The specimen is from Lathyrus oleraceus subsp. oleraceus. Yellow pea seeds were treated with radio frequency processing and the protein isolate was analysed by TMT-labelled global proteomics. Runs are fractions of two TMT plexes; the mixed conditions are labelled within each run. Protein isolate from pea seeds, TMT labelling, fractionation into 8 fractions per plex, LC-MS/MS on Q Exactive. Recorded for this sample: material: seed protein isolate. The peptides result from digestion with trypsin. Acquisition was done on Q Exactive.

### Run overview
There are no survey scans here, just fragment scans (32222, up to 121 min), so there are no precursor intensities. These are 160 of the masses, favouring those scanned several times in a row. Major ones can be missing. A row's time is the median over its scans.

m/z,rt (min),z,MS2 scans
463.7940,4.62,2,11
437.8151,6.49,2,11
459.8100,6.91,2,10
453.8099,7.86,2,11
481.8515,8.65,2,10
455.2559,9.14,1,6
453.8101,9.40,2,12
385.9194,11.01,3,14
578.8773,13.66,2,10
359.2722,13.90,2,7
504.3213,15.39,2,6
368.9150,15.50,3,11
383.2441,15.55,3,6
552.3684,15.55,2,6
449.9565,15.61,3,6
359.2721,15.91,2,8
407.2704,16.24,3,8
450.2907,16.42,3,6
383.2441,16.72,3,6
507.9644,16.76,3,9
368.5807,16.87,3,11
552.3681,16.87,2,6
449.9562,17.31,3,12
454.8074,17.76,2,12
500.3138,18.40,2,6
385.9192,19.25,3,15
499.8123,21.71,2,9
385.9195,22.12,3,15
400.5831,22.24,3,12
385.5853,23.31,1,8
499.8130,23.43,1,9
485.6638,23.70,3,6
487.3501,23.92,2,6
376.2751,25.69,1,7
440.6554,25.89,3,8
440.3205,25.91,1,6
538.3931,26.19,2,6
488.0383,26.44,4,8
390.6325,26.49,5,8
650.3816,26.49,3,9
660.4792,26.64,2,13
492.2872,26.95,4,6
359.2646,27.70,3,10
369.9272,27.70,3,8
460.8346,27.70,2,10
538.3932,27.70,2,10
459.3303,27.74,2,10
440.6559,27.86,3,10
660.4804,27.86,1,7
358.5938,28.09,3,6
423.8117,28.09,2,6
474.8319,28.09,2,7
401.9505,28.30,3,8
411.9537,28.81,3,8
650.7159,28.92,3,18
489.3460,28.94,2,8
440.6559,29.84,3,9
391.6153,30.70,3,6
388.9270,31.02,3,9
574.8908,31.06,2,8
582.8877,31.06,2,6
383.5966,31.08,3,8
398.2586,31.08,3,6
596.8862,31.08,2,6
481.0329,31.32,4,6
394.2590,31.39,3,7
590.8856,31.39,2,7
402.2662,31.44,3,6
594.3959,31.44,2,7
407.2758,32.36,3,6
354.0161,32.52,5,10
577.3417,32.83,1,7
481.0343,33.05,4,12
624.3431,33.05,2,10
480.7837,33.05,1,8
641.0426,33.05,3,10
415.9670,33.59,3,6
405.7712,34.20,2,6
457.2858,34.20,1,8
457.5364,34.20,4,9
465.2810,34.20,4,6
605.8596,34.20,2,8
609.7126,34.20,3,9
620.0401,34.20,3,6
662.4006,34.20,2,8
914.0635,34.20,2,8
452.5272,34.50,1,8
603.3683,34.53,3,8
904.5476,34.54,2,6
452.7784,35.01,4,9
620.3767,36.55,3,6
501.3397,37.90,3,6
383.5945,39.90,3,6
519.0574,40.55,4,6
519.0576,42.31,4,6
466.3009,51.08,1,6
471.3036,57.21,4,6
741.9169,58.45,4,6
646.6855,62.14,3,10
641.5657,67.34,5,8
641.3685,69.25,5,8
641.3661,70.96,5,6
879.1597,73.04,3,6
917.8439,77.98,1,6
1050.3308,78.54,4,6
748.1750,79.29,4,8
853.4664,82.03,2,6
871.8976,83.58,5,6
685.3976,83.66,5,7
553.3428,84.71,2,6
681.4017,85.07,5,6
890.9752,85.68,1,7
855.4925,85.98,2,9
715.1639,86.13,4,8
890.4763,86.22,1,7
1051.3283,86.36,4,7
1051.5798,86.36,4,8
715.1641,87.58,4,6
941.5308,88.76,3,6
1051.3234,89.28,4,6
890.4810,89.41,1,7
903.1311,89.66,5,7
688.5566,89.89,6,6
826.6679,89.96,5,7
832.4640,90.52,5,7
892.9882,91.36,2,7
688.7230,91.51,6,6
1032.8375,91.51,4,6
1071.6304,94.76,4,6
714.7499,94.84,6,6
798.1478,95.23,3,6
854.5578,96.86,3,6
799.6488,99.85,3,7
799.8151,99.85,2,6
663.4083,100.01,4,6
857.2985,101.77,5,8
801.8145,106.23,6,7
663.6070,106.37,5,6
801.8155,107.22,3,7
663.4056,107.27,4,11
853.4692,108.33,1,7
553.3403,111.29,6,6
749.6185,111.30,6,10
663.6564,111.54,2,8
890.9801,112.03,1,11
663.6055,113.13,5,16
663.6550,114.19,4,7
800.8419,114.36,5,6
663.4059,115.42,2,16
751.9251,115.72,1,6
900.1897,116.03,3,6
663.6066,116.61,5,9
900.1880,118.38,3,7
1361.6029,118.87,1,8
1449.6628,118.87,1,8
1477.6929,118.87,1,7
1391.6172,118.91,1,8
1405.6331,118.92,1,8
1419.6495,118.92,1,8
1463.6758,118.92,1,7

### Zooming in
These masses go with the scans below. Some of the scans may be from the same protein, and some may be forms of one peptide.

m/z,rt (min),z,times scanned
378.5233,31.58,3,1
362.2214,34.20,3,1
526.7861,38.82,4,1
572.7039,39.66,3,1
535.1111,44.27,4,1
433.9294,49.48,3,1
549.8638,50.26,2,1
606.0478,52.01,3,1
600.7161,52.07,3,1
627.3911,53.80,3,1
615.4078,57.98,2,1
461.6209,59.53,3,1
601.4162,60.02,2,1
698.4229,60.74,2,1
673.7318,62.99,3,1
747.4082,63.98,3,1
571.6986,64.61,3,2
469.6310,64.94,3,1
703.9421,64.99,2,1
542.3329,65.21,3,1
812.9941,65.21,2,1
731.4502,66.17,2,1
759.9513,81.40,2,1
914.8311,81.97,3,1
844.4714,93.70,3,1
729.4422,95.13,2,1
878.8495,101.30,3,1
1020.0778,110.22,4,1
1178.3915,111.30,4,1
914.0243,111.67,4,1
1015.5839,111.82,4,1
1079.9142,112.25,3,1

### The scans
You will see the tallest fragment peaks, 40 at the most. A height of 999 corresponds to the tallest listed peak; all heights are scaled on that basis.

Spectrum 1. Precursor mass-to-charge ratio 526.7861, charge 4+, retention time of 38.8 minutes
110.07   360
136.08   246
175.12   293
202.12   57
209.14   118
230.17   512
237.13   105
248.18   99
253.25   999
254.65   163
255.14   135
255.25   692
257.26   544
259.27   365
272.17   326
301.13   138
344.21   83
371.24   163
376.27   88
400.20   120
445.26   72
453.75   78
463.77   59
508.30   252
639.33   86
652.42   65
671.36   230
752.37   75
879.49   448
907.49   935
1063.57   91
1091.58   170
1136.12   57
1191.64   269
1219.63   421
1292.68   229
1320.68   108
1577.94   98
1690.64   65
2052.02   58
First choice: [+229.1629]-NC[+45.9877]GK[+229.1629]PSQTLYHVPR
ID confidence: 90%
From: Beta-galactosidase (KIW84_076119, A0A9D4VVH3)
Matched peaks: immonium H (110.07); immonium Y (136.08); y1 (175.12); internal HV-CO (209.14); intact tag (230.17); internal HV (237.13); y4^2+ (254.65); y2-NH3 (255.14); y2 (272.17); internal YH (301.13); b1 (344.21); y3 (371.24); internal YHV (400.20); y4 (508.30); y5 (671.36); a4 (879.49); b4 (907.49); a6 (1063.57); b6 (1091.58); a7 (1191.64); b7 (1219.63); a8 (1292.68); b8 (1320.68)

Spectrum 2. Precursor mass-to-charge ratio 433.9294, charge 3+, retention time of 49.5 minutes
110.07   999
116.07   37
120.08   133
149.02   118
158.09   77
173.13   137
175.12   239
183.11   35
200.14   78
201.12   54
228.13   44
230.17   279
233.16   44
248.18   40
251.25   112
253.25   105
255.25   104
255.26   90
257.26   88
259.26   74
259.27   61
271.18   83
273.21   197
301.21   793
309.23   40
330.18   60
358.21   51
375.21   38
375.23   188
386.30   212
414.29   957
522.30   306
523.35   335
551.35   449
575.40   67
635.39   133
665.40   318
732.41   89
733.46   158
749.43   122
First choice: [+229.1629]-ALHNLFSIR
ID confidence: 99%
From: Beta-D-xylosidase 7 (KIW84_022300, A0A9D5B6G5)
Matched peaks: immonium H (110.07); immonium F (120.08); y1-NH3 (158.09); internal SI-CO (173.13); y1 (175.12); internal SI-H2O (183.11); internal NL-CO (200.14); internal SI (201.12); internal NL (228.13); intact tag (230.17); y2-NH3 (271.18); a1 (273.21); b1 (301.21); y3-NH3 (358.21); y3 (375.23); a2 (386.30); b2 (414.29); y4 (522.30); a3 (523.35); b3 (551.35); y5 (635.39); b4 (665.40); y6-NH3 (732.41); y6 (749.43)

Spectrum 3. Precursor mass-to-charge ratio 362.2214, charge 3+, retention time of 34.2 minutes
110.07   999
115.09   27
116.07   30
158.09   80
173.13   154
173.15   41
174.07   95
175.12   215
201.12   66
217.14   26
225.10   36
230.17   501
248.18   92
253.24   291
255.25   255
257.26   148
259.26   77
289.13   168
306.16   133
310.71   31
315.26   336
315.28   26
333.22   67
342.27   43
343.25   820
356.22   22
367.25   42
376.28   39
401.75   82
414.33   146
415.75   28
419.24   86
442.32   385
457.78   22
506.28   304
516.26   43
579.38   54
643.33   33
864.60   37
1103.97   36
First choice: [+229.1629]-LVHSIMR
ID confidence: 99%
From: S1 motif domain-containing protein (KIW84_053805, A0A9D4WTX1)
Matched peaks: immonium H (110.07); y1-NH3 (158.09); internal SI-CO (173.13); y1 (175.12); internal SI (201.12); internal HS (225.10); intact tag (230.17); y2-NH3 (289.13); y2 (306.16); a1 (315.26); b1 (343.25); precursor-H2O^3+ (356.22); a2 (414.33); y3 (419.24); b2 (442.32); y4 (506.28); b3 (579.38); y5 (643.33)

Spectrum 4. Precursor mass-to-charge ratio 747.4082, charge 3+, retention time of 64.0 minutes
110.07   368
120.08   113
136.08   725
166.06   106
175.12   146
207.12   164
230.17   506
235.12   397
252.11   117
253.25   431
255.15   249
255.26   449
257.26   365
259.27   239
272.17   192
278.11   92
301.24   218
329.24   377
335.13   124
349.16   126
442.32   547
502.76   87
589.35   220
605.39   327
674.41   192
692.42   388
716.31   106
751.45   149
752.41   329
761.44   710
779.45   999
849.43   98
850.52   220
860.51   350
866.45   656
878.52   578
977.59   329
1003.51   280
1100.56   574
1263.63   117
First choice: [+229.1629]-VLYSSVVYPHNYGFIPR
ID confidence: 99%
From: inorganic diphosphatase (KIW84_024585, A0A9D4YKK0)
Matched peaks: immonium H (110.07); immonium F (120.08); immonium Y (136.08); y1 (175.12); internal PH-CO (207.12); intact tag (230.17); internal PH (235.12); internal HN (252.11); y2-NH3 (255.15); y2 (272.17); internal NY (278.11); a1 (301.24); b1 (329.24); internal NYG (335.13); internal PHN (349.16); b2 (442.32); y5 (589.35); b3 (605.39); b4-H2O (674.41); b4 (692.42); internal PHNYGF (716.31); a5 (751.45); y6 (752.41); b5-H2O (761.44); b5 (779.45); y7-NH3 (849.43); a6 (850.52); b6-H2O (860.51); y7 (866.45); b6 (878.52); b7 (977.59); y8 (1003.51); y9 (1100.56); y10 (1263.63)

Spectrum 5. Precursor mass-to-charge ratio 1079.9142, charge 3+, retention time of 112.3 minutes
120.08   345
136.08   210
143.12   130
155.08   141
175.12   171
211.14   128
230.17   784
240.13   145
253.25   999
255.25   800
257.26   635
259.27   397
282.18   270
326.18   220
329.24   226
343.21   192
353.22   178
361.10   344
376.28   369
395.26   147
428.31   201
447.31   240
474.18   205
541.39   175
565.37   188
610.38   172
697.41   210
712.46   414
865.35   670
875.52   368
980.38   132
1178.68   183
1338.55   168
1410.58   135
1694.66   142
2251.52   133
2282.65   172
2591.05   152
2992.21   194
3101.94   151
First choice: [+229.1629]-VVLGNYFGVPC[+45.9877]NLVTILQGFESYAK[+229.1629] as its M+2 isotope
ID confidence: 50%
Also possible: [+229.1629]-VVLGNYFGVPC[+45.9877]N[+0.9840]LVTILQGFESYAK[+229.1629] as its M+1 isotope [30%]; [+229.1629]-VVLGNYFGVPC[+45.9877]NLVTILQ[+0.9840]GFESYAK[+229.1629] as its M+1 isotope [5%]
From: Beta-D-xylosidase 7 (KIW84_022300, A0A9D5B6G5)
Matched peaks under the best match: immonium F (120.08); immonium Y (136.08); intact tag (230.17); b1 (329.24); internal PC[+45.9877]N (361.10); y1 (376.28); b2 (428.31); y2 (447.31); internal PC[+45.9877]NL (474.18); b3 (541.39); y3 (610.38); y4 (697.41); b5 (712.46); b6 (875.52); b9 (1178.68)

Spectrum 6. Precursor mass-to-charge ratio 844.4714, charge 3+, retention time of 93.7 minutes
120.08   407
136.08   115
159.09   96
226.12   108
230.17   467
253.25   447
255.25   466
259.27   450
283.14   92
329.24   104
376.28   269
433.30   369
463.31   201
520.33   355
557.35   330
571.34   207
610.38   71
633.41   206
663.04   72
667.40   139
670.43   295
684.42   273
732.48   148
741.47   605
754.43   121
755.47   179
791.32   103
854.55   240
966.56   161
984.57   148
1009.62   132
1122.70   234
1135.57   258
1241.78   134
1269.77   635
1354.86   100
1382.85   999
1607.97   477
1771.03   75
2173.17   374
First choice: [+229.1629]-GANVLAQTLLWPGVSDLTGSFR
ID confidence: 60%
Also possible: other [40%]
From: Dolichol-phosphate mannosyltransferase subunit 1 (KIW84_057862, A0A9D4X741), if the peptide is right
Matched peaks: immonium F (120.08); immonium W (159.09); intact tag (230.17); b4 (571.34); b5-NH3 (667.40); b5 (684.42); b6 (755.47); b8-H2O (966.56); b8 (984.57); y11 (1135.57)
Probable second peptide in the scan: [+229.1629]-SK[+229.1629]PHTLFLPQYTDADFILVVLSGK[+229.1629] [z=4] - y1 (376.28); y2 (433.30); y3 (520.33); y4 (633.41); y5 (732.48); b5 (1009.62); b6 (1122.70); b7 (1269.77); b8 (1382.85); b10 (1607.97); b11 (1771.03); b15 (2173.17)

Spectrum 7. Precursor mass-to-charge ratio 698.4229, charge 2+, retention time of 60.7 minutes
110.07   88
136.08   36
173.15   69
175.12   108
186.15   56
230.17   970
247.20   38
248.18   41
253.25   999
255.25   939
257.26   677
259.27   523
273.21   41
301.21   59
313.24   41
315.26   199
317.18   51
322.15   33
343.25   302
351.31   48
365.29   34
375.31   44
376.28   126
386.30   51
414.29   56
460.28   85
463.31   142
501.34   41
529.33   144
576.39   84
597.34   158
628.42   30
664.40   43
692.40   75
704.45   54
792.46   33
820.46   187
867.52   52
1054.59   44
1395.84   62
First choice: [+229.1629]-LWYQISK[+229.1629]
ID confidence: 99%
From: Beta-D-xylosidase 7 (KIW84_022300, A0A9D5B6G5)
Matched peaks: immonium Y (136.08); intact tag (230.17); a1 (315.26); b1 (343.25); y1 (376.28); y2 (463.31); a2 (501.34); b2 (529.33); y3 (576.39); a3 (664.40); b3 (692.40); y4 (704.45); a4 (792.46); b4 (820.46); y5 (867.52); precursor (1395.84)

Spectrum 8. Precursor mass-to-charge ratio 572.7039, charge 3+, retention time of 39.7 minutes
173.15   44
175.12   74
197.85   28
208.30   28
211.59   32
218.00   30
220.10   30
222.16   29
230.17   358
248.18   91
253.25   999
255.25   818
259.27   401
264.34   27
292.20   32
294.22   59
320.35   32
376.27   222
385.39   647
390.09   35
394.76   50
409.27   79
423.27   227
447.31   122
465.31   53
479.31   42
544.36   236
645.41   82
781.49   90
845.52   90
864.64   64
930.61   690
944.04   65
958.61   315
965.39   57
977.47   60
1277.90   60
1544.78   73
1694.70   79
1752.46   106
First choice: [+229.1629]-K[+229.1629]GSGGLITPAK[+229.1629]
ID confidence: 99%
From: Ribosomal RNA processing protein 1 A (KIW84_074235, A0A9D4VTM8)
Matched peaks: intact tag (230.17); b1^2+ (294.22); y1 (376.27); b4^2+ (394.76); b5^2+ (423.27); y2 (447.31); y3 (544.36); y4 (645.41); b5 (845.52); a6 (930.61); b6 (958.61)

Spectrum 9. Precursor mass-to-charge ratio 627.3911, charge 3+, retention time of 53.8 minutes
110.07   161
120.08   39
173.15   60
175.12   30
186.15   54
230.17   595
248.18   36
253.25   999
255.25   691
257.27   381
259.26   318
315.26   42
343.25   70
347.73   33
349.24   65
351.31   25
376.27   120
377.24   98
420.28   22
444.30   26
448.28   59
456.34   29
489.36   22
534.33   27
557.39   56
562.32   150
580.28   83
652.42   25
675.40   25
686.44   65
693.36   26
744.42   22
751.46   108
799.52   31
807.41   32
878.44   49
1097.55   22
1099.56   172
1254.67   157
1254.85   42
First choice: [+229.1629]-LTLHGLVQHYIK[+229.1629]
ID confidence: 90%
From: RNA helicase (KIW84_051027, A0A9D5ACY9)
Matched peaks: immonium H (110.07); intact tag (230.17); a1 (315.26); b1 (343.25); b4^2+ (347.73); y1 (376.27); b2 (444.30); y2 (489.36); b3 (557.39); y3 (652.42); b5 (751.46)

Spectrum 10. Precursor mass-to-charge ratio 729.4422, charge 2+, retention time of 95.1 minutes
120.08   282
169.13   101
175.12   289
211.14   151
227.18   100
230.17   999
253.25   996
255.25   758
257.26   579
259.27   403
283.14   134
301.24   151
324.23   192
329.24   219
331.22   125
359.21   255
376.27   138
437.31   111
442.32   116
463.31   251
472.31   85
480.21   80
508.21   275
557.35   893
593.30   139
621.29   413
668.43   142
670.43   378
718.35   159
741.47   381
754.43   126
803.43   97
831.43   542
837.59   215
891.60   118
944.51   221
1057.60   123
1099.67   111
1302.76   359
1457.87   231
First choice: [+229.1629]-EC[+45.9877]LPLILILR
ID confidence: 90%
From: 40S ribosomal protein S4 (KIW84_024780, A0A9D5BD25)
Matched peaks: y1 (175.12); intact tag (230.17); internal LPL (324.23); a1 (331.22); b1 (359.21); internal LPLI (437.31); a2 (480.21); b2 (508.21); a3 (593.30); b3 (621.29); b4 (718.35); a5 (803.43); b5 (831.43); y7 (837.59); b6 (944.51); b7 (1057.60); y9 (1099.67)

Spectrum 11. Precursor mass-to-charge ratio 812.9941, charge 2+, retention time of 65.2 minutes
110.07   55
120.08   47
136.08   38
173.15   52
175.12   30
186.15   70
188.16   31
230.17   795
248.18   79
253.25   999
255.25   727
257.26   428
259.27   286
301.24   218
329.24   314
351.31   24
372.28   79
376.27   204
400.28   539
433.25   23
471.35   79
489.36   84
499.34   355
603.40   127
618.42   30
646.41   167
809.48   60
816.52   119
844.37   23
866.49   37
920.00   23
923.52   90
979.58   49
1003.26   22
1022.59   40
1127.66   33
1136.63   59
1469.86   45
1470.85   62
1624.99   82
First choice: [+229.1629]-VAVFYGGVNIK[+229.1629]
ID confidence: 99%
From: RNA helicase (KIW84_051027, A0A9D5ACY9)
Matched peaks: immonium F (120.08); immonium Y (136.08); intact tag (230.17); a1 (301.24); b1 (329.24); a2 (372.28); y1 (376.27); b2 (400.28); a3 (471.35); y2 (489.36); b3 (499.34); y3 (603.40); a4 (618.42); b4 (646.41); b5 (809.48); y6 (816.52); b6 (866.49); b7 (923.52); y7 (979.58); b8 (1022.59); b9 (1136.63); precursor (1624.99)

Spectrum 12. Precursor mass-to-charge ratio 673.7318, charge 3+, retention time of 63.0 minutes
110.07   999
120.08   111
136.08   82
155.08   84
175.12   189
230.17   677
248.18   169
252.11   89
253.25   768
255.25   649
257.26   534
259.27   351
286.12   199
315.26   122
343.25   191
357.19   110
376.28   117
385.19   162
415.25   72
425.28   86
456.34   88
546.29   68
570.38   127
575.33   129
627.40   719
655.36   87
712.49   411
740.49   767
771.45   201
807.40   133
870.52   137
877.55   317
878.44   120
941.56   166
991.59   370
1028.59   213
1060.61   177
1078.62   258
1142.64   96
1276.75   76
First choice: [+229.1629]-LLGGGLHNSAVVPGMVLR
ID confidence: 99%
From: a variant or close relative of CCT-theta (KIW84_061193, A0A9D4W3Q5)
Matched peaks: immonium H (110.07); internal PG (155.08); y1 (175.12); intact tag (230.17); internal HN (252.11); internal PGM (286.12); a1 (315.26); b1 (343.25); internal VPGM (385.19); b2 (456.34); b4 (570.38); y5 (575.33); b5 (627.40); y6-NH3 (655.36); a6 (712.49); b6 (740.49); y7 (771.45); y8 (870.52); b7 (877.55); y9 (941.56); b8 (991.59); y10 (1028.59); b9-H2O (1060.61); b9 (1078.62); y11 (1142.64)

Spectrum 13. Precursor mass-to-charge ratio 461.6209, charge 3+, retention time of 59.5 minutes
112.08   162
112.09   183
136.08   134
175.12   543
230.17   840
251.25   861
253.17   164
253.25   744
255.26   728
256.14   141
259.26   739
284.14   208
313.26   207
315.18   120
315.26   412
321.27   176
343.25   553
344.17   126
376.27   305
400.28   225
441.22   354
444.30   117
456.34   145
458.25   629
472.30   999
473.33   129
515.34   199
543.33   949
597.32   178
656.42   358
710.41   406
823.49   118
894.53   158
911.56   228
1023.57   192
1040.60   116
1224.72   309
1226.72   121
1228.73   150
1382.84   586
First choice: [+229.1629]-IEAILRPWR
ID confidence: 99%
From: Beta-galactosidase (KIW84_030866, A0A9D4XTJ1)
Matched peaks: immonium R-NH3 (112.09); y1 (175.12); intact tag (230.17); internal PW-CO (256.14); internal PW (284.14); a1 (315.26); b1 (343.25); y2-NH3 (344.17); y3-NH3 (441.22); a2 (444.30); y3 (458.25); b2 (472.30); a3 (515.34); b3 (543.33); y4-NH3 (597.32); b4 (656.42); y5-NH3 (710.41); y6-NH3 (823.49); y7-NH3 (894.53); y7 (911.56); y8-NH3 (1023.57); y8 (1040.60); precursor (1382.84)

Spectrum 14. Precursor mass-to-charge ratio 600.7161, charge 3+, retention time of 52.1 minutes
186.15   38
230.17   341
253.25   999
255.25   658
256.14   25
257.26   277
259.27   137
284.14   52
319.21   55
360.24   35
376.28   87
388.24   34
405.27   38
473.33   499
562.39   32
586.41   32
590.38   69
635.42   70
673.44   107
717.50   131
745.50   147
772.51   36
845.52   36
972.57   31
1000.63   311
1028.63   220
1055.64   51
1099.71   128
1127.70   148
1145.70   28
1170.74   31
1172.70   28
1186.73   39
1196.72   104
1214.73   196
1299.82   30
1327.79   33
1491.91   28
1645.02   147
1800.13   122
First choice: [+229.1629]-GTK[+229.1629]PWVSLPK[+229.1629]
ID confidence: 99%
From: 40S ribosomal protein S4 (KIW84_024780, A0A9D5BD25)
Matched peaks: intact tag (230.17); a2 (360.24); y1 (376.28); b2 (388.24); y2 (473.33); y3 (586.41); y4 (673.44); a3 (717.50); b3 (745.50); y5 (772.51); a5 (1000.63); b5 (1028.63); y7 (1055.64); a6 (1099.71); b6 (1127.70); a7 (1186.73); b7-H2O (1196.72); b7 (1214.73); precursor (1800.13)

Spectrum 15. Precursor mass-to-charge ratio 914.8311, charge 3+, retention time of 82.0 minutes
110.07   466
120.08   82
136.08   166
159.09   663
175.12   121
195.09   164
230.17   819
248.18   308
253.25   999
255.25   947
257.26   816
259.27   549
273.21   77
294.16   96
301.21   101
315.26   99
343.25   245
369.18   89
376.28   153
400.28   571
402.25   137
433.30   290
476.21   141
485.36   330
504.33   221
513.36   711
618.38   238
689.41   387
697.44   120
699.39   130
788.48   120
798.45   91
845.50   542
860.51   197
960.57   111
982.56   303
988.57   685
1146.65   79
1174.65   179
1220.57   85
First choice: [+229.1629]-LGIPSYQWWSEALHGVANAGK[+229.1629]
ID confidence: 99%
From: Beta-D-xylosidase 7 (KIW84_022300, A0A9D5B6G5)
Matched peaks: immonium H (110.07); immonium Y (136.08); immonium W (159.09); internal HG (195.09); intact tag (230.17); internal HGV (294.16); a1 (315.26); b1 (343.25); y1 (376.28); b2 (400.28); y2 (433.30); internal PSYQ (476.21); a3 (485.36); y3 (504.33); b3 (513.36); y4 (618.38); y5 (689.41); b5 (697.44); y6 (788.48); y7 (845.50); b6 (860.51); a7 (960.57); y8 (982.56); b7 (988.57); a8 (1146.65); b8 (1174.65)

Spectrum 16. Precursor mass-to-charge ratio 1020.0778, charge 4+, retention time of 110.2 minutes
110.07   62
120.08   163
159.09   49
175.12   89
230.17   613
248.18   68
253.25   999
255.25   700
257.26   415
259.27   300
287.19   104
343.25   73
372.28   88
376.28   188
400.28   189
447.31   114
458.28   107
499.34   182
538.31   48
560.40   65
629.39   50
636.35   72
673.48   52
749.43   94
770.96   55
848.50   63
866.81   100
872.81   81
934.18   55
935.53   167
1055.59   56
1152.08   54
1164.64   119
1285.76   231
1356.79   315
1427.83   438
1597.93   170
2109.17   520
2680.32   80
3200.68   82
First choice: [+229.1629]-K[+229.1629]PDFEPIAAIGIEIWTM[+15.9949]QDGILFDNILIAK[+229.1629] as its M+2 isotope
ID confidence: 60%
Also possible: [+229.1629]-K[+229.1629]PDFEPIAAIGIEIW[+15.9949]TMQDGILFDNILIAK[+229.1629] as its M+2 isotope [25%]; other [15%]
From: Calnexin homolog (KIW84_071049, A0A9D4ZT44)
Matched peaks under the best match: immonium F (120.08); immonium W (159.09); intact tag (230.17); y1 (376.28); y2 (447.31); b5^2+ (538.31); y3 (560.40); y4 (673.48); b10^2+ (770.96); b7 (1285.76); b8 (1356.79); b9 (1427.83); b11 (1597.93)

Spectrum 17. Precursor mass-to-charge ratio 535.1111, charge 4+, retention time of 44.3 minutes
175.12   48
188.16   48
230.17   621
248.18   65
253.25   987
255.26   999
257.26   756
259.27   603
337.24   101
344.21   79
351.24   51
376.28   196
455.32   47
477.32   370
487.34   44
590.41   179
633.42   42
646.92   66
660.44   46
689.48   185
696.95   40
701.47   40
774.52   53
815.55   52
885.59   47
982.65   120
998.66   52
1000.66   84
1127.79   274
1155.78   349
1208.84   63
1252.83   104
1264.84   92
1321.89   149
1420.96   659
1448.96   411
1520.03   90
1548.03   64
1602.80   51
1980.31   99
First choice: [+229.1629]-NK[+229.1629]PK[+229.1629]PPVVITK[+229.1629]
ID confidence: 99%
From: AT-hook motif nuclear-localized protein (KIW84_021301, A0A9D4Y9H1)
Matched peaks: intact tag (230.17); b1 (344.21); b2^2+ (351.24); y1 (376.28); y2 (477.32); y3 (590.41); y4 (689.48); b2 (701.47); b8^2+ (774.52); y6 (885.59); y7 (982.65); a4 (1127.79); b4 (1155.78); b5 (1252.83); y8-H2O (1321.89); a7 (1420.96); b7 (1448.96); a8 (1520.03); b8 (1548.03)

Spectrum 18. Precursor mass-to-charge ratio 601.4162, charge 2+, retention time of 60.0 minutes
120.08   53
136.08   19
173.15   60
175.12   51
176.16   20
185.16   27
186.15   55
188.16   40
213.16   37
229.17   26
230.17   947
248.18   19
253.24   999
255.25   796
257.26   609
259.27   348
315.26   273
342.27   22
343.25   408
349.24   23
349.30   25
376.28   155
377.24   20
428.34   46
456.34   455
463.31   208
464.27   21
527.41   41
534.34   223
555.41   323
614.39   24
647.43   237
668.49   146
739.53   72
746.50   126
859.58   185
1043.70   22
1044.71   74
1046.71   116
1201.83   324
First choice: [+229.1629]-ILVLASK[+229.1629]
ID confidence: 99%
From: CCT-theta (KIW84_061193, A0A9D4W3Q5)
Matched peaks: intact tag (230.17); a1 (315.26); b1 (343.25); y1 (376.28); a2 (428.34); b2 (456.34); y2 (463.31); a3 (527.41); y3 (534.34); b3 (555.41); y4 (647.43); b4 (668.49); b5 (739.53); y5 (746.50); y6 (859.58); precursor (1201.83)

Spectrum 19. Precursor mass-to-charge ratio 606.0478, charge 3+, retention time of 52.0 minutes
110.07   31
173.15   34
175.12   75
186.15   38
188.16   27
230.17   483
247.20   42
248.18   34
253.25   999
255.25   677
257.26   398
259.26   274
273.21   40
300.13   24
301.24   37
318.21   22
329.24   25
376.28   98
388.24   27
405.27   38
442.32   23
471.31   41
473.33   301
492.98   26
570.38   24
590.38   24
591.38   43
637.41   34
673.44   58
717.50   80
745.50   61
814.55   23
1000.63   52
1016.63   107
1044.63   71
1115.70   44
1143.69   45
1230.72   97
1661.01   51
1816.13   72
Compared with scan 14, this peptide measures about 16.00 Da heavier. Recurring here: scan 14's b2, b3, y1, y2 and y4. Moved by the same mass: that scan's b5 to 1044.63, b6 to 1143.69, b7 to 1230.72.
First choice: [+229.1629]-GTK[+229.1629]PW[+15.9949]VSLPK[+229.1629]
ID confidence: 50%
Also possible: [+229.1629]-GTK[+229.1629]P[+15.9949]WVSLPK[+229.1629] [25%]; other [25%]
From: 40S ribosomal protein S4 (KIW84_024780, A0A9D5BD25), if the peptide is right
Matched peaks under the best match: intact tag (230.17); y1 (376.28); b2 (388.24); y2 (473.33); y4 (673.44); a3 (717.50); b3 (745.50); a5 (1016.63); b5 (1044.63); a6 (1115.70); b6 (1143.69); b7 (1230.72); precursor (1816.13)

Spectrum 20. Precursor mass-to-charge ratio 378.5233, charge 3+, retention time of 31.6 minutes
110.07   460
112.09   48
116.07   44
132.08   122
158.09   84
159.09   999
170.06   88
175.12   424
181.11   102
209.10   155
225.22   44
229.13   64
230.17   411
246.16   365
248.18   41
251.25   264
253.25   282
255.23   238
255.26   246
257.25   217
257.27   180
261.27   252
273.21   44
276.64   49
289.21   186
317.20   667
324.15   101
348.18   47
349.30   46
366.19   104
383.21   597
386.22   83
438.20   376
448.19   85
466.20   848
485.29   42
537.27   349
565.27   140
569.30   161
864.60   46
First choice: [+229.1629]-SC[+45.9877]VWHAR
ID confidence: 90%
From: Ran-binding protein 1 c (KIW84_012648, A0A9D5BI24)
Matched peaks: immonium H (110.07); immonium R-NH3 (112.09); y1-NH3 (158.09); immonium W (159.09); y1 (175.12); internal HA-CO (181.11); internal HA (209.10); y2-NH3 (229.13); intact tag (230.17); y2 (246.16); y4-NH3^2+ (276.64); a1 (289.21); b1 (317.20); internal WH (324.15); y3-NH3 (366.19); y3 (383.21); a2 (438.20); b2-H2O (448.19); b2 (466.20); a3 (537.27); b3 (565.27); y4 (569.30)

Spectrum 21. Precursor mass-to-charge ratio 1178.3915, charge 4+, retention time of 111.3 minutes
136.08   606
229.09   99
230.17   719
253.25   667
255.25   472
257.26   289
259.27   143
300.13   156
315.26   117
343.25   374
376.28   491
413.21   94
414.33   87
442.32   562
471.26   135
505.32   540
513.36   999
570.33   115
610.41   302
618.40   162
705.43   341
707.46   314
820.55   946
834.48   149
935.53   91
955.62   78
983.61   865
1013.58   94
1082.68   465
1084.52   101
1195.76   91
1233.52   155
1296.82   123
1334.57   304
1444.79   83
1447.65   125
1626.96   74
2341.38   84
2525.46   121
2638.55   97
First choice: [+229.1629]-LVAPPLYVLTTQTLDK[+229.1629]EQGILVLNNAITC[+45.9877]C[+45.9877]TESIEK[+229.1629]
ID confidence: 90%
From: S1 motif domain-containing protein (KIW84_053805, A0A9D4WTX1)
Matched peaks: immonium Y (136.08); internal NN (229.09); intact tag (230.17); internal NNA (300.13); a1 (315.26); b1 (343.25); y1 (376.28); internal LNNA (413.21); a2 (414.33); b2 (442.32); internal PPLY (471.26); y2 (505.32); b3 (513.36); internal PPLYV (570.33); b4 (610.41); y3 (618.40); y4 (705.43); b5 (707.46); b6 (820.55); y5 (834.48); y6 (935.53); a7 (955.62); b7 (983.61); b8 (1082.68); y7 (1084.52); b9 (1195.76); y8 (1233.52); b10 (1296.82); y9 (1334.57); y10 (1447.65); b13 (1626.96); b17 (2341.38)

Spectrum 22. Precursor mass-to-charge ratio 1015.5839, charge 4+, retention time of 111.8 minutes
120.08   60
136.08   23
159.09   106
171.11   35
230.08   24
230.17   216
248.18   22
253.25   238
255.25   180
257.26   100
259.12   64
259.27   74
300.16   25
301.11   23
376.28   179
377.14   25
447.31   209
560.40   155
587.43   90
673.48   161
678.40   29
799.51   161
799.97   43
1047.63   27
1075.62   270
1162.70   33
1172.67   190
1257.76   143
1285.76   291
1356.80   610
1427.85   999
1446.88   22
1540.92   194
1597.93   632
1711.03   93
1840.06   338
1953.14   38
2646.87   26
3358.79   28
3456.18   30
First choice: [+229.1629]-K[+229.1629]PDFEPIAAIGIEIWTMQDGILFDNILIAK[+229.1629]
ID confidence: 99%
From: Calnexin homolog (KIW84_071049, A0A9D4ZT44)
Matched peaks: immonium F (120.08); immonium W (159.09); internal IG (171.11); internal DN (230.08); intact tag (230.17); internal GIE (300.16); internal QDG (301.11); y1 (376.28); internal FDN (377.14); y2 (447.31); y3 (560.40); b1 (587.43); y4 (673.48); b3 (799.51); a5 (1047.63); b5 (1075.62); y8 (1162.70); b6 (1172.67); a7 (1257.76); b7 (1285.76); b8 (1356.80); b10 (1540.92); b11 (1597.93); b12 (1711.03); b13 (1840.06); b14 (1953.14); y28-NH3 (3358.79)

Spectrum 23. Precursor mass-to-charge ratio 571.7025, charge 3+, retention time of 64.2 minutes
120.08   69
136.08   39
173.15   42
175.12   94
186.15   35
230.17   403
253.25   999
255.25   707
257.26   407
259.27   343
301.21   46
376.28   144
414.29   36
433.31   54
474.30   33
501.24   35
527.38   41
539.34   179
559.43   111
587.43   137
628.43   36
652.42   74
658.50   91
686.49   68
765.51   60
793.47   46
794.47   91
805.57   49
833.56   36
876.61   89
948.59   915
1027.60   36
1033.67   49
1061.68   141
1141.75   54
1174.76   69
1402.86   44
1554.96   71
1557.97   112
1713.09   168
First choice: [+229.1629]-K[+229.1629]VFDLLYK[+229.1629]
ID confidence: 99%
From: Calnexin homolog (KIW84_071049, A0A9D4ZT44)
Matched peaks: immonium F (120.08); immonium Y (136.08); intact tag (230.17); y1 (376.28); y2 (539.34); a1 (559.43); b1 (587.43); y3 (652.42); a2 (658.50); b2 (686.49); y4 (765.51); a3 (805.57); b3 (833.56); b4 (948.59); y6 (1027.60); a5 (1033.67); b5 (1061.68); b6 (1174.76); precursor (1713.09)

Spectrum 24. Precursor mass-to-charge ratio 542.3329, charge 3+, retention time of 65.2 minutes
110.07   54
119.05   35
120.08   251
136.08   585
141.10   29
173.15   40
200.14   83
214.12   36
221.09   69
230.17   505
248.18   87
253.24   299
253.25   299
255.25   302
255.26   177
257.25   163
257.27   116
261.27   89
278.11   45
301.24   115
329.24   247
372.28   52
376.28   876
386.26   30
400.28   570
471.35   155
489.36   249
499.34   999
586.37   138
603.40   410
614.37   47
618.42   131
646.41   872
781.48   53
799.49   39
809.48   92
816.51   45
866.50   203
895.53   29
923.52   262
Same neutral mass as scan 11, in a different charge state and at about the same time. Shared peaks include that scan's b4, b5, b6, b7, y1, y2, y3 and y6.
First choice: [+229.1629]-VAVFYGGVNIK[+229.1629]
ID confidence: 99%
From: RNA helicase (KIW84_051027, A0A9D5ACY9)
Matched peaks: immonium F (120.08); immonium Y (136.08); internal VN (214.12); internal YG (221.09); intact tag (230.17); internal YGG (278.11); a1 (301.24); b1 (329.24); a2 (372.28); y1 (376.28); b2 (400.28); a3 (471.35); y2 (489.36); b3 (499.34); y3-NH3 (586.37); y3 (603.40); a4 (618.42); b4 (646.41); a5 (781.48); y6-NH3 (799.49); b5 (809.48); y6 (816.51); b6 (866.50); a7 (895.53); b7 (923.52)

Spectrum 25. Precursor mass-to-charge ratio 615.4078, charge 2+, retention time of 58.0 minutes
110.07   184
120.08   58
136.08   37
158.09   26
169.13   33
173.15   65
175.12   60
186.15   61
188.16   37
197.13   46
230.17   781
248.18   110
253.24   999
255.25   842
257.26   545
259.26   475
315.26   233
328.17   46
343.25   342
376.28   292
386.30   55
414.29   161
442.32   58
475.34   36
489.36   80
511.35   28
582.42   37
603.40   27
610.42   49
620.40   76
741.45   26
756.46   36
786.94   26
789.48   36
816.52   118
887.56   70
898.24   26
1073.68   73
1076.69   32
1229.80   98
First choice: [+229.1629]-LAPVMIK[+229.1629]
ID confidence: 99%
From: Glycylpeptide N-tetradecanoyltransferase (KIW84_013860, A0A9D5BL71)
Matched peaks: intact tag (230.17); a1 (315.26); internal PVM (328.17); b1 (343.25); y1 (376.28); a2 (386.30); b2 (414.29); y2 (489.36); b3 (511.35); a4 (582.42); b4 (610.42); y3 (620.40); b5 (741.45); y5 (816.52); y6 (887.56); precursor (1229.80)

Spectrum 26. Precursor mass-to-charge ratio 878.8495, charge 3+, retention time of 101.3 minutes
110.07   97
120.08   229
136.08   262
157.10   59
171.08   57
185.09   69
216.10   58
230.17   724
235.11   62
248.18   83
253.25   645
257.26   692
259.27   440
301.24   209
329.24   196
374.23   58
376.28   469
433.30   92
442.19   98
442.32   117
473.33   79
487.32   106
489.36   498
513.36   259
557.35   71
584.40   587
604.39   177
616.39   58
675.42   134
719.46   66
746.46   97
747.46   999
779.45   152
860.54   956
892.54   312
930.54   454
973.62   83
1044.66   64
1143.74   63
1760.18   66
First choice: [+229.1629]-LGLAYYAQGK[+229.1629]YRDAIDK[+229.1629] as its M+2 isotope
ID confidence: 85%
Also possible: other [15%]
From: Uncharacterized protein (KIW84_061176, A0A9D4W4Q5)
Matched peaks: immonium Y (136.08); intact tag (230.17); y1 (376.28); b3 (513.36); b4 (584.40); y3 (604.39); y4 (675.42); a5 (719.46); b5 (747.46)

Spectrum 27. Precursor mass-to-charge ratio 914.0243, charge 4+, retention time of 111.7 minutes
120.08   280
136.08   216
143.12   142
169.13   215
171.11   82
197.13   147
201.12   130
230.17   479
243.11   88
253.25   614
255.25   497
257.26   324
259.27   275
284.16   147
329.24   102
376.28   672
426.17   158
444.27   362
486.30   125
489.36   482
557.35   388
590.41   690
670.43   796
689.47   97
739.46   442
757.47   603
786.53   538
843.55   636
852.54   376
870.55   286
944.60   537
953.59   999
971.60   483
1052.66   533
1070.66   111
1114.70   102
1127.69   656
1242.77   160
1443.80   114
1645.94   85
First choice: [+229.1629]-VDLLSLTVGLQNYGAFYDLVGAGITGPVTLK[+229.1629]
ID confidence: 99%
From: Beta-galactosidase (KIW84_076119, A0A9D4VVH3)
Matched peaks: immonium F (120.08); immonium Y (136.08); internal GL-CO (143.12); internal PV-CO (169.13); internal GL (171.11); internal PV (197.13); internal LS (201.12); intact tag (230.17); internal QN (243.11); b1 (329.24); y1 (376.28); internal FYD (426.17); b2 (444.27); y2 (489.36); b3 (557.35); y3 (590.41); b4 (670.43); y4 (689.47); b5-H2O (739.46); b5 (757.47); y5 (786.53); y6 (843.55); b6-H2O (852.54); b6 (870.55); y7 (944.60); b7-H2O (953.59); b7 (971.60); b8-H2O (1052.66); b8 (1070.66); y9 (1114.70); b9 (1127.69); y11 (1242.77); b13 (1645.94)

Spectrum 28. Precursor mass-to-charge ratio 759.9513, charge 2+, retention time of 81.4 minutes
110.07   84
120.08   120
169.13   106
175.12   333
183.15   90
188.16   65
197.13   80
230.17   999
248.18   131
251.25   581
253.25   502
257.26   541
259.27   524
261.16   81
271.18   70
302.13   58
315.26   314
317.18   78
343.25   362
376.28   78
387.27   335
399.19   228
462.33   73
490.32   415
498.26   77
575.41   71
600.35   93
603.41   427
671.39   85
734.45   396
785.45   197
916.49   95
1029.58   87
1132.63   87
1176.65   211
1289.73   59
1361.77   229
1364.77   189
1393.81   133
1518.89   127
First choice: [+229.1629]-IFLMPVSDVIR
ID confidence: 99%
From: Beta-galactosidase (KIW84_030866, A0A9D4XTJ1)
Matched peaks: immonium F (120.08); internal PV-CO (169.13); y1 (175.12); internal PV (197.13); intact tag (230.17); internal FL (261.16); y2-NH3 (271.18); internal VSD (302.13); a1 (315.26); b1 (343.25); y3 (387.27); internal PVSD (399.19); a2 (462.33); b2 (490.32); internal PVSDV (498.26); a3 (575.41); b3 (603.41); b4 (734.45); y7 (785.45); y8 (916.49); y9 (1029.58); b8 (1132.63); y10 (1176.65); precursor (1518.89)

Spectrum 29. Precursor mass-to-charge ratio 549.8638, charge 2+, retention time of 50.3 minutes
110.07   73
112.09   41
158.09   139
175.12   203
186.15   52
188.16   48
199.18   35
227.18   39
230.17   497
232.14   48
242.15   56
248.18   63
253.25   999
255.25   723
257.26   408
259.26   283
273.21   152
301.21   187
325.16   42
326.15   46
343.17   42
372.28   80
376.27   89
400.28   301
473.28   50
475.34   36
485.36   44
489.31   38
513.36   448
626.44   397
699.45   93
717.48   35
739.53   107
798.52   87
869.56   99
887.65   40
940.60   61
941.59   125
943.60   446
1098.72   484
First choice: [+229.1629]-AVILLQGR
ID confidence: 99%
From: Large ribosomal subunit protein eL27 (RPL27, Q05462)
Matched peaks: immonium R-NH3 (112.09); y1-NH3 (158.09); y1 (175.12); intact tag (230.17); y2 (232.14); a1 (273.21); b1 (301.21); y3-NH3 (343.17); a2 (372.28); b2 (400.28); y4 (473.28); a3 (485.36); b3 (513.36); b4 (626.44); y6 (699.45); b5 (739.53); y7 (798.52); precursor (1098.72)

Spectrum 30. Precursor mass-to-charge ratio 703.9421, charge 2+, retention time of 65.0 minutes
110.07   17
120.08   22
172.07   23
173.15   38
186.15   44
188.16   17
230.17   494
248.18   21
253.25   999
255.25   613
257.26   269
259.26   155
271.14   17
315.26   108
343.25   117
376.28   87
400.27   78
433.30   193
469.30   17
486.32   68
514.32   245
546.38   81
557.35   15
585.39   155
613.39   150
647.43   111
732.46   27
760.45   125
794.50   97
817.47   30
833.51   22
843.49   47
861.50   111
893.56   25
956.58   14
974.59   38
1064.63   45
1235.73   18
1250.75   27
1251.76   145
First choice: [+229.1629]-LGNVFTIGK[+229.1629]
ID confidence: 99%
From: 40S ribosomal protein S4 (KIW84_024780, A0A9D5BD25)
Matched peaks: immonium F (120.08); intact tag (230.17); internal GNV (271.14); a1 (315.26); b1 (343.25); y1 (376.28); b2 (400.27); y2 (433.30); a3 (486.32); b3 (514.32); y3 (546.38); a4 (585.39); b4 (613.39); y4 (647.43); a5 (732.46); b5 (760.45); y5 (794.50); a6 (833.51); b6-H2O (843.49); b6 (861.50); y6 (893.56); b7-H2O (956.58); b7 (974.59); y8 (1064.63)

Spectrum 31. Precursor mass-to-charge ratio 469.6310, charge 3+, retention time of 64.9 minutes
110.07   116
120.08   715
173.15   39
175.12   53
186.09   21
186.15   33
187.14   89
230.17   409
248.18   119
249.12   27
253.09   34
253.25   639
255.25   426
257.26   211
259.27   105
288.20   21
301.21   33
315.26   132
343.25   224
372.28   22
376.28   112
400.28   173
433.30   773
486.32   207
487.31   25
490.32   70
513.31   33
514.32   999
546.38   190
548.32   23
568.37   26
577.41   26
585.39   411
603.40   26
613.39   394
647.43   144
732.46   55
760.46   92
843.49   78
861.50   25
The same neutral mass as scan 30, at another charge and at about the same time. The peaks in common include scan 30's b3, b4, b5, b6, y1, y2, y3 and y4.
First choice: [+229.1629]-LGNVFTIGK[+229.1629]
ID confidence: 99%
From: 40S ribosomal protein S4 (KIW84_024780, A0A9D5BD25)
Matched peaks: immonium F (120.08); intact tag (230.17); internal FT (249.12); a1 (315.26); b1 (343.25); a2 (372.28); y1 (376.28); b2 (400.28); y2 (433.30); a3 (486.32); b3 (514.32); y3 (546.38); a4 (585.39); b4 (613.39); y4 (647.43); a5 (732.46); b5 (760.46); b6-H2O (843.49); b6 (861.50)

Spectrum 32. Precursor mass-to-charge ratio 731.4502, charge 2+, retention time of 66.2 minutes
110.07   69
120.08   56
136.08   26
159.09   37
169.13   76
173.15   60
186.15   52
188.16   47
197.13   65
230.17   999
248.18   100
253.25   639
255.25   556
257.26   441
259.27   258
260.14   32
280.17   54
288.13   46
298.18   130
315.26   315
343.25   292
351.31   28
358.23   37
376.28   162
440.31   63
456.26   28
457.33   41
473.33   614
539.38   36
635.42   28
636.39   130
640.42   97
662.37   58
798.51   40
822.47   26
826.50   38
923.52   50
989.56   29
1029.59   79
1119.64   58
First choice: [+229.1629]-LPVTWYPK[+229.1629]
ID confidence: 99%
From: Beta-D-xylosidase 7 (KIW84_022300, A0A9D5B6G5)
Matched peaks: immonium Y (136.08); immonium W (159.09); intact tag (230.17); internal PVT-H2O (280.17); internal PVT (298.18); a1 (315.26); b1 (343.25); y1 (376.28); b2 (440.31); y2 (473.33); b3 (539.38); y3 (636.39); b4 (640.42); a5 (798.51); y4 (822.47); b5 (826.50); y5 (923.52); b6 (989.56); y7 (1119.64)

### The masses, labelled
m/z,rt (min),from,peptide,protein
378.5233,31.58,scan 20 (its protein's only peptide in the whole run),[+229.1629]-SC[+45.9877]VWHAR,Ran-binding protein 1 c (A0A9D5BI24) (rests on one peptide)
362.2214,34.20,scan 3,[+229.1629]-LVHSIMR,S1 motif domain-containing protein (A0A9D4WTX1)
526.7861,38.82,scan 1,[+229.1629]-NC[+45.9877]GK[+229.1629]PSQTLYHVPR,Beta-galactosidase (A0A9D4VVH3)
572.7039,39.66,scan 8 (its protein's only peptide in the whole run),[+229.1629]-K[+229.1629]GSGGLITPAK[+229.1629],Ribosomal RNA processing protein 1 A (A0A9D4VTM8) (rests on one peptide)
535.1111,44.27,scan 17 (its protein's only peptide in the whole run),[+229.1629]-NK[+229.1629]PK[+229.1629]PPVVITK[+229.1629],AT-hook motif nuclear-localized protein (A0A9D4Y9H1) (rests on one peptide)
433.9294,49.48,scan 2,[+229.1629]-ALHNLFSIR,Beta-D-xylosidase 7 (A0A9D5B6G5)
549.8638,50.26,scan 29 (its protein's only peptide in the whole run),[+229.1629]-AVILLQGR,RPL27 (rests on one peptide)
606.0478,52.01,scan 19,[+229.1629]-GTK[+229.1629]PW[+15.9949]VSLPK[+229.1629] (uncertain),"40S ribosomal protein S4 (A0A9D5BD25), if the peptide is right"
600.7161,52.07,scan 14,[+229.1629]-GTK[+229.1629]PWVSLPK[+229.1629],40S ribosomal protein S4 (A0A9D5BD25)
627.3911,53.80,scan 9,[+229.1629]-LTLHGLVQHYIK[+229.1629],RNA helicase (A0A9D5ACY9)
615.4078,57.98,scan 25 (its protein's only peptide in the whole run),[+229.1629]-LAPVMIK[+229.1629],Glycylpeptide N-tetradecanoyltransferase (A0A9D5BL71) (rests on one peptide)
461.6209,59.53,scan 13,[+229.1629]-IEAILRPWR,Beta-galactosidase (A0A9D4XTJ1)
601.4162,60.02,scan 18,[+229.1629]-ILVLASK[+229.1629],CCT-theta (A0A9D4W3Q5)
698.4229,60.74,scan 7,[+229.1629]-LWYQISK[+229.1629],Beta-D-xylosidase 7 (A0A9D5B6G5)
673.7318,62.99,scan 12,[+229.1629]-LLGGGLHNSAVVPGMVLR,a variant or close relative of CCT-theta (A0A9D4W3Q5)
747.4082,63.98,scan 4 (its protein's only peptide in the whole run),[+229.1629]-VLYSSVVYPHNYGFIPR,inorganic diphosphatase (A0A9D4YKK0) (rests on one peptide)
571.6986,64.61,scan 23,[+229.1629]-K[+229.1629]VFDLLYK[+229.1629],Calnexin homolog (A0A9D4ZT44)
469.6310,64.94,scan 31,[+229.1629]-LGNVFTIGK[+229.1629],40S ribosomal protein S4 (A0A9D5BD25)
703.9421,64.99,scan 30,[+229.1629]-LGNVFTIGK[+229.1629],40S ribosomal protein S4 (A0A9D5BD25)
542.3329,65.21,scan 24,[+229.1629]-VAVFYGGVNIK[+229.1629],RNA helicase (A0A9D5ACY9)
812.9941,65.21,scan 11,[+229.1629]-VAVFYGGVNIK[+229.1629],RNA helicase (A0A9D5ACY9)
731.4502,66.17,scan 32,[+229.1629]-LPVTWYPK[+229.1629],Beta-D-xylosidase 7 (A0A9D5B6G5)
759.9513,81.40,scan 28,[+229.1629]-IFLMPVSDVIR,Beta-galactosidase (A0A9D4XTJ1)
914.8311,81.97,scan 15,[+229.1629]-LGIPSYQWWSEALHGVANAGK[+229.1629],Beta-D-xylosidase 7 (A0A9D5B6G5)
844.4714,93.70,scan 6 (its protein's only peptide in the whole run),[+229.1629]-GANVLAQTLLWPGVSDLTGSFR (uncertain),"Dolichol-phosphate mannosyltransferase subunit 1 (A0A9D4X741), if the peptide is right (rests on one peptide)"
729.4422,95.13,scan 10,[+229.1629]-EC[+45.9877]LPLILILR,40S ribosomal protein S4 (A0A9D5BD25)
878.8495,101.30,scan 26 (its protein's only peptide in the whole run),[+229.1629]-LGLAYYAQGK[+229.1629]YRDAIDK[+229.1629] as its M+2 isotope,Uncharacterized protein (A0A9D4W4Q5) (rests on one peptide)
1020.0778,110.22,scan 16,[+229.1629]-K[+229.1629]PDFEPIAAIGIEIWTM[+15.9949]QDGILFDNILIAK[+229.1629] as its M+2 isotope (site uncertain),Calnexin homolog (A0A9D4ZT44)
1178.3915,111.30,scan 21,[+229.1629]-LVAPPLYVLTTQTLDK[+229.1629]EQGILVLNNAITC[+45.9877]C[+45.9877]TESIEK[+229.1629],S1 motif domain-containing protein (A0A9D4WTX1)
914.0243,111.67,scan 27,[+229.1629]-VDLLSLTVGLQNYGAFYDLVGAGITGPVTLK[+229.1629],Beta-galactosidase (A0A9D4VVH3)
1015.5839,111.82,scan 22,[+229.1629]-K[+229.1629]PDFEPIAAIGIEIWTMQDGILFDNILIAK[+229.1629],Calnexin homolog (A0A9D4ZT44)
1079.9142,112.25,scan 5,[+229.1629]-VVLGNYFGVPC[+45.9877]NLVTILQGFESYAK[+229.1629] as its M+2 isotope (uncertain),Beta-D-xylosidase 7 (A0A9D5B6G5)

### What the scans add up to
- Scans 1 and 27: 2 peptides of Beta-galactosidase (KIW84_076119, A0A9D4VVH3). These scans cover residues 561-591 and 706-719 of its 861 residues.
- Scans 2, 5, 7, 15 and 32: 5 peptides of Beta-D-xylosidase 7 (KIW84_022300, A0A9D5B6G5). These scans cover residues 87-107, 137-143, 364-372, 444-468 and 593-600 of its 785 residues.
- Scans 3 and 21: 2 peptides of S1 motif domain-containing protein (KIW84_053805, A0A9D4WTX1). These scans cover residues 108-114 and 242-277 of its 340 residues.
- Scans 9, 11 and 24: 2 peptides of RNA helicase (KIW84_051027, A0A9D5ACY9). These scans cover residues 146-156 and 258-269 of its 427 residues.
- Scans 10, 14, 30 and 31: 3 peptides of 40S ribosomal protein S4 (KIW84_024780, A0A9D5BD25). These scans cover residues 40-49 and 222-240 of its 265 residues. Scan 19 may belong here too.
- Scans 12 and 18: 2 peptides of CCT-theta (KIW84_061193, A0A9D4W3Q5) or of its close relatives.
- Scans 13 and 28: 2 peptides of Beta-galactosidase (KIW84_030866, A0A9D4XTJ1). These scans cover residues 103-111 and 191-201 of its 227 residues.
- Scans 16, 22 and 23: 2 peptides of Calnexin homolog (KIW84_071049, A0A9D4ZT44). These scans cover residues 365-394 and 436-443 of its 539 residues.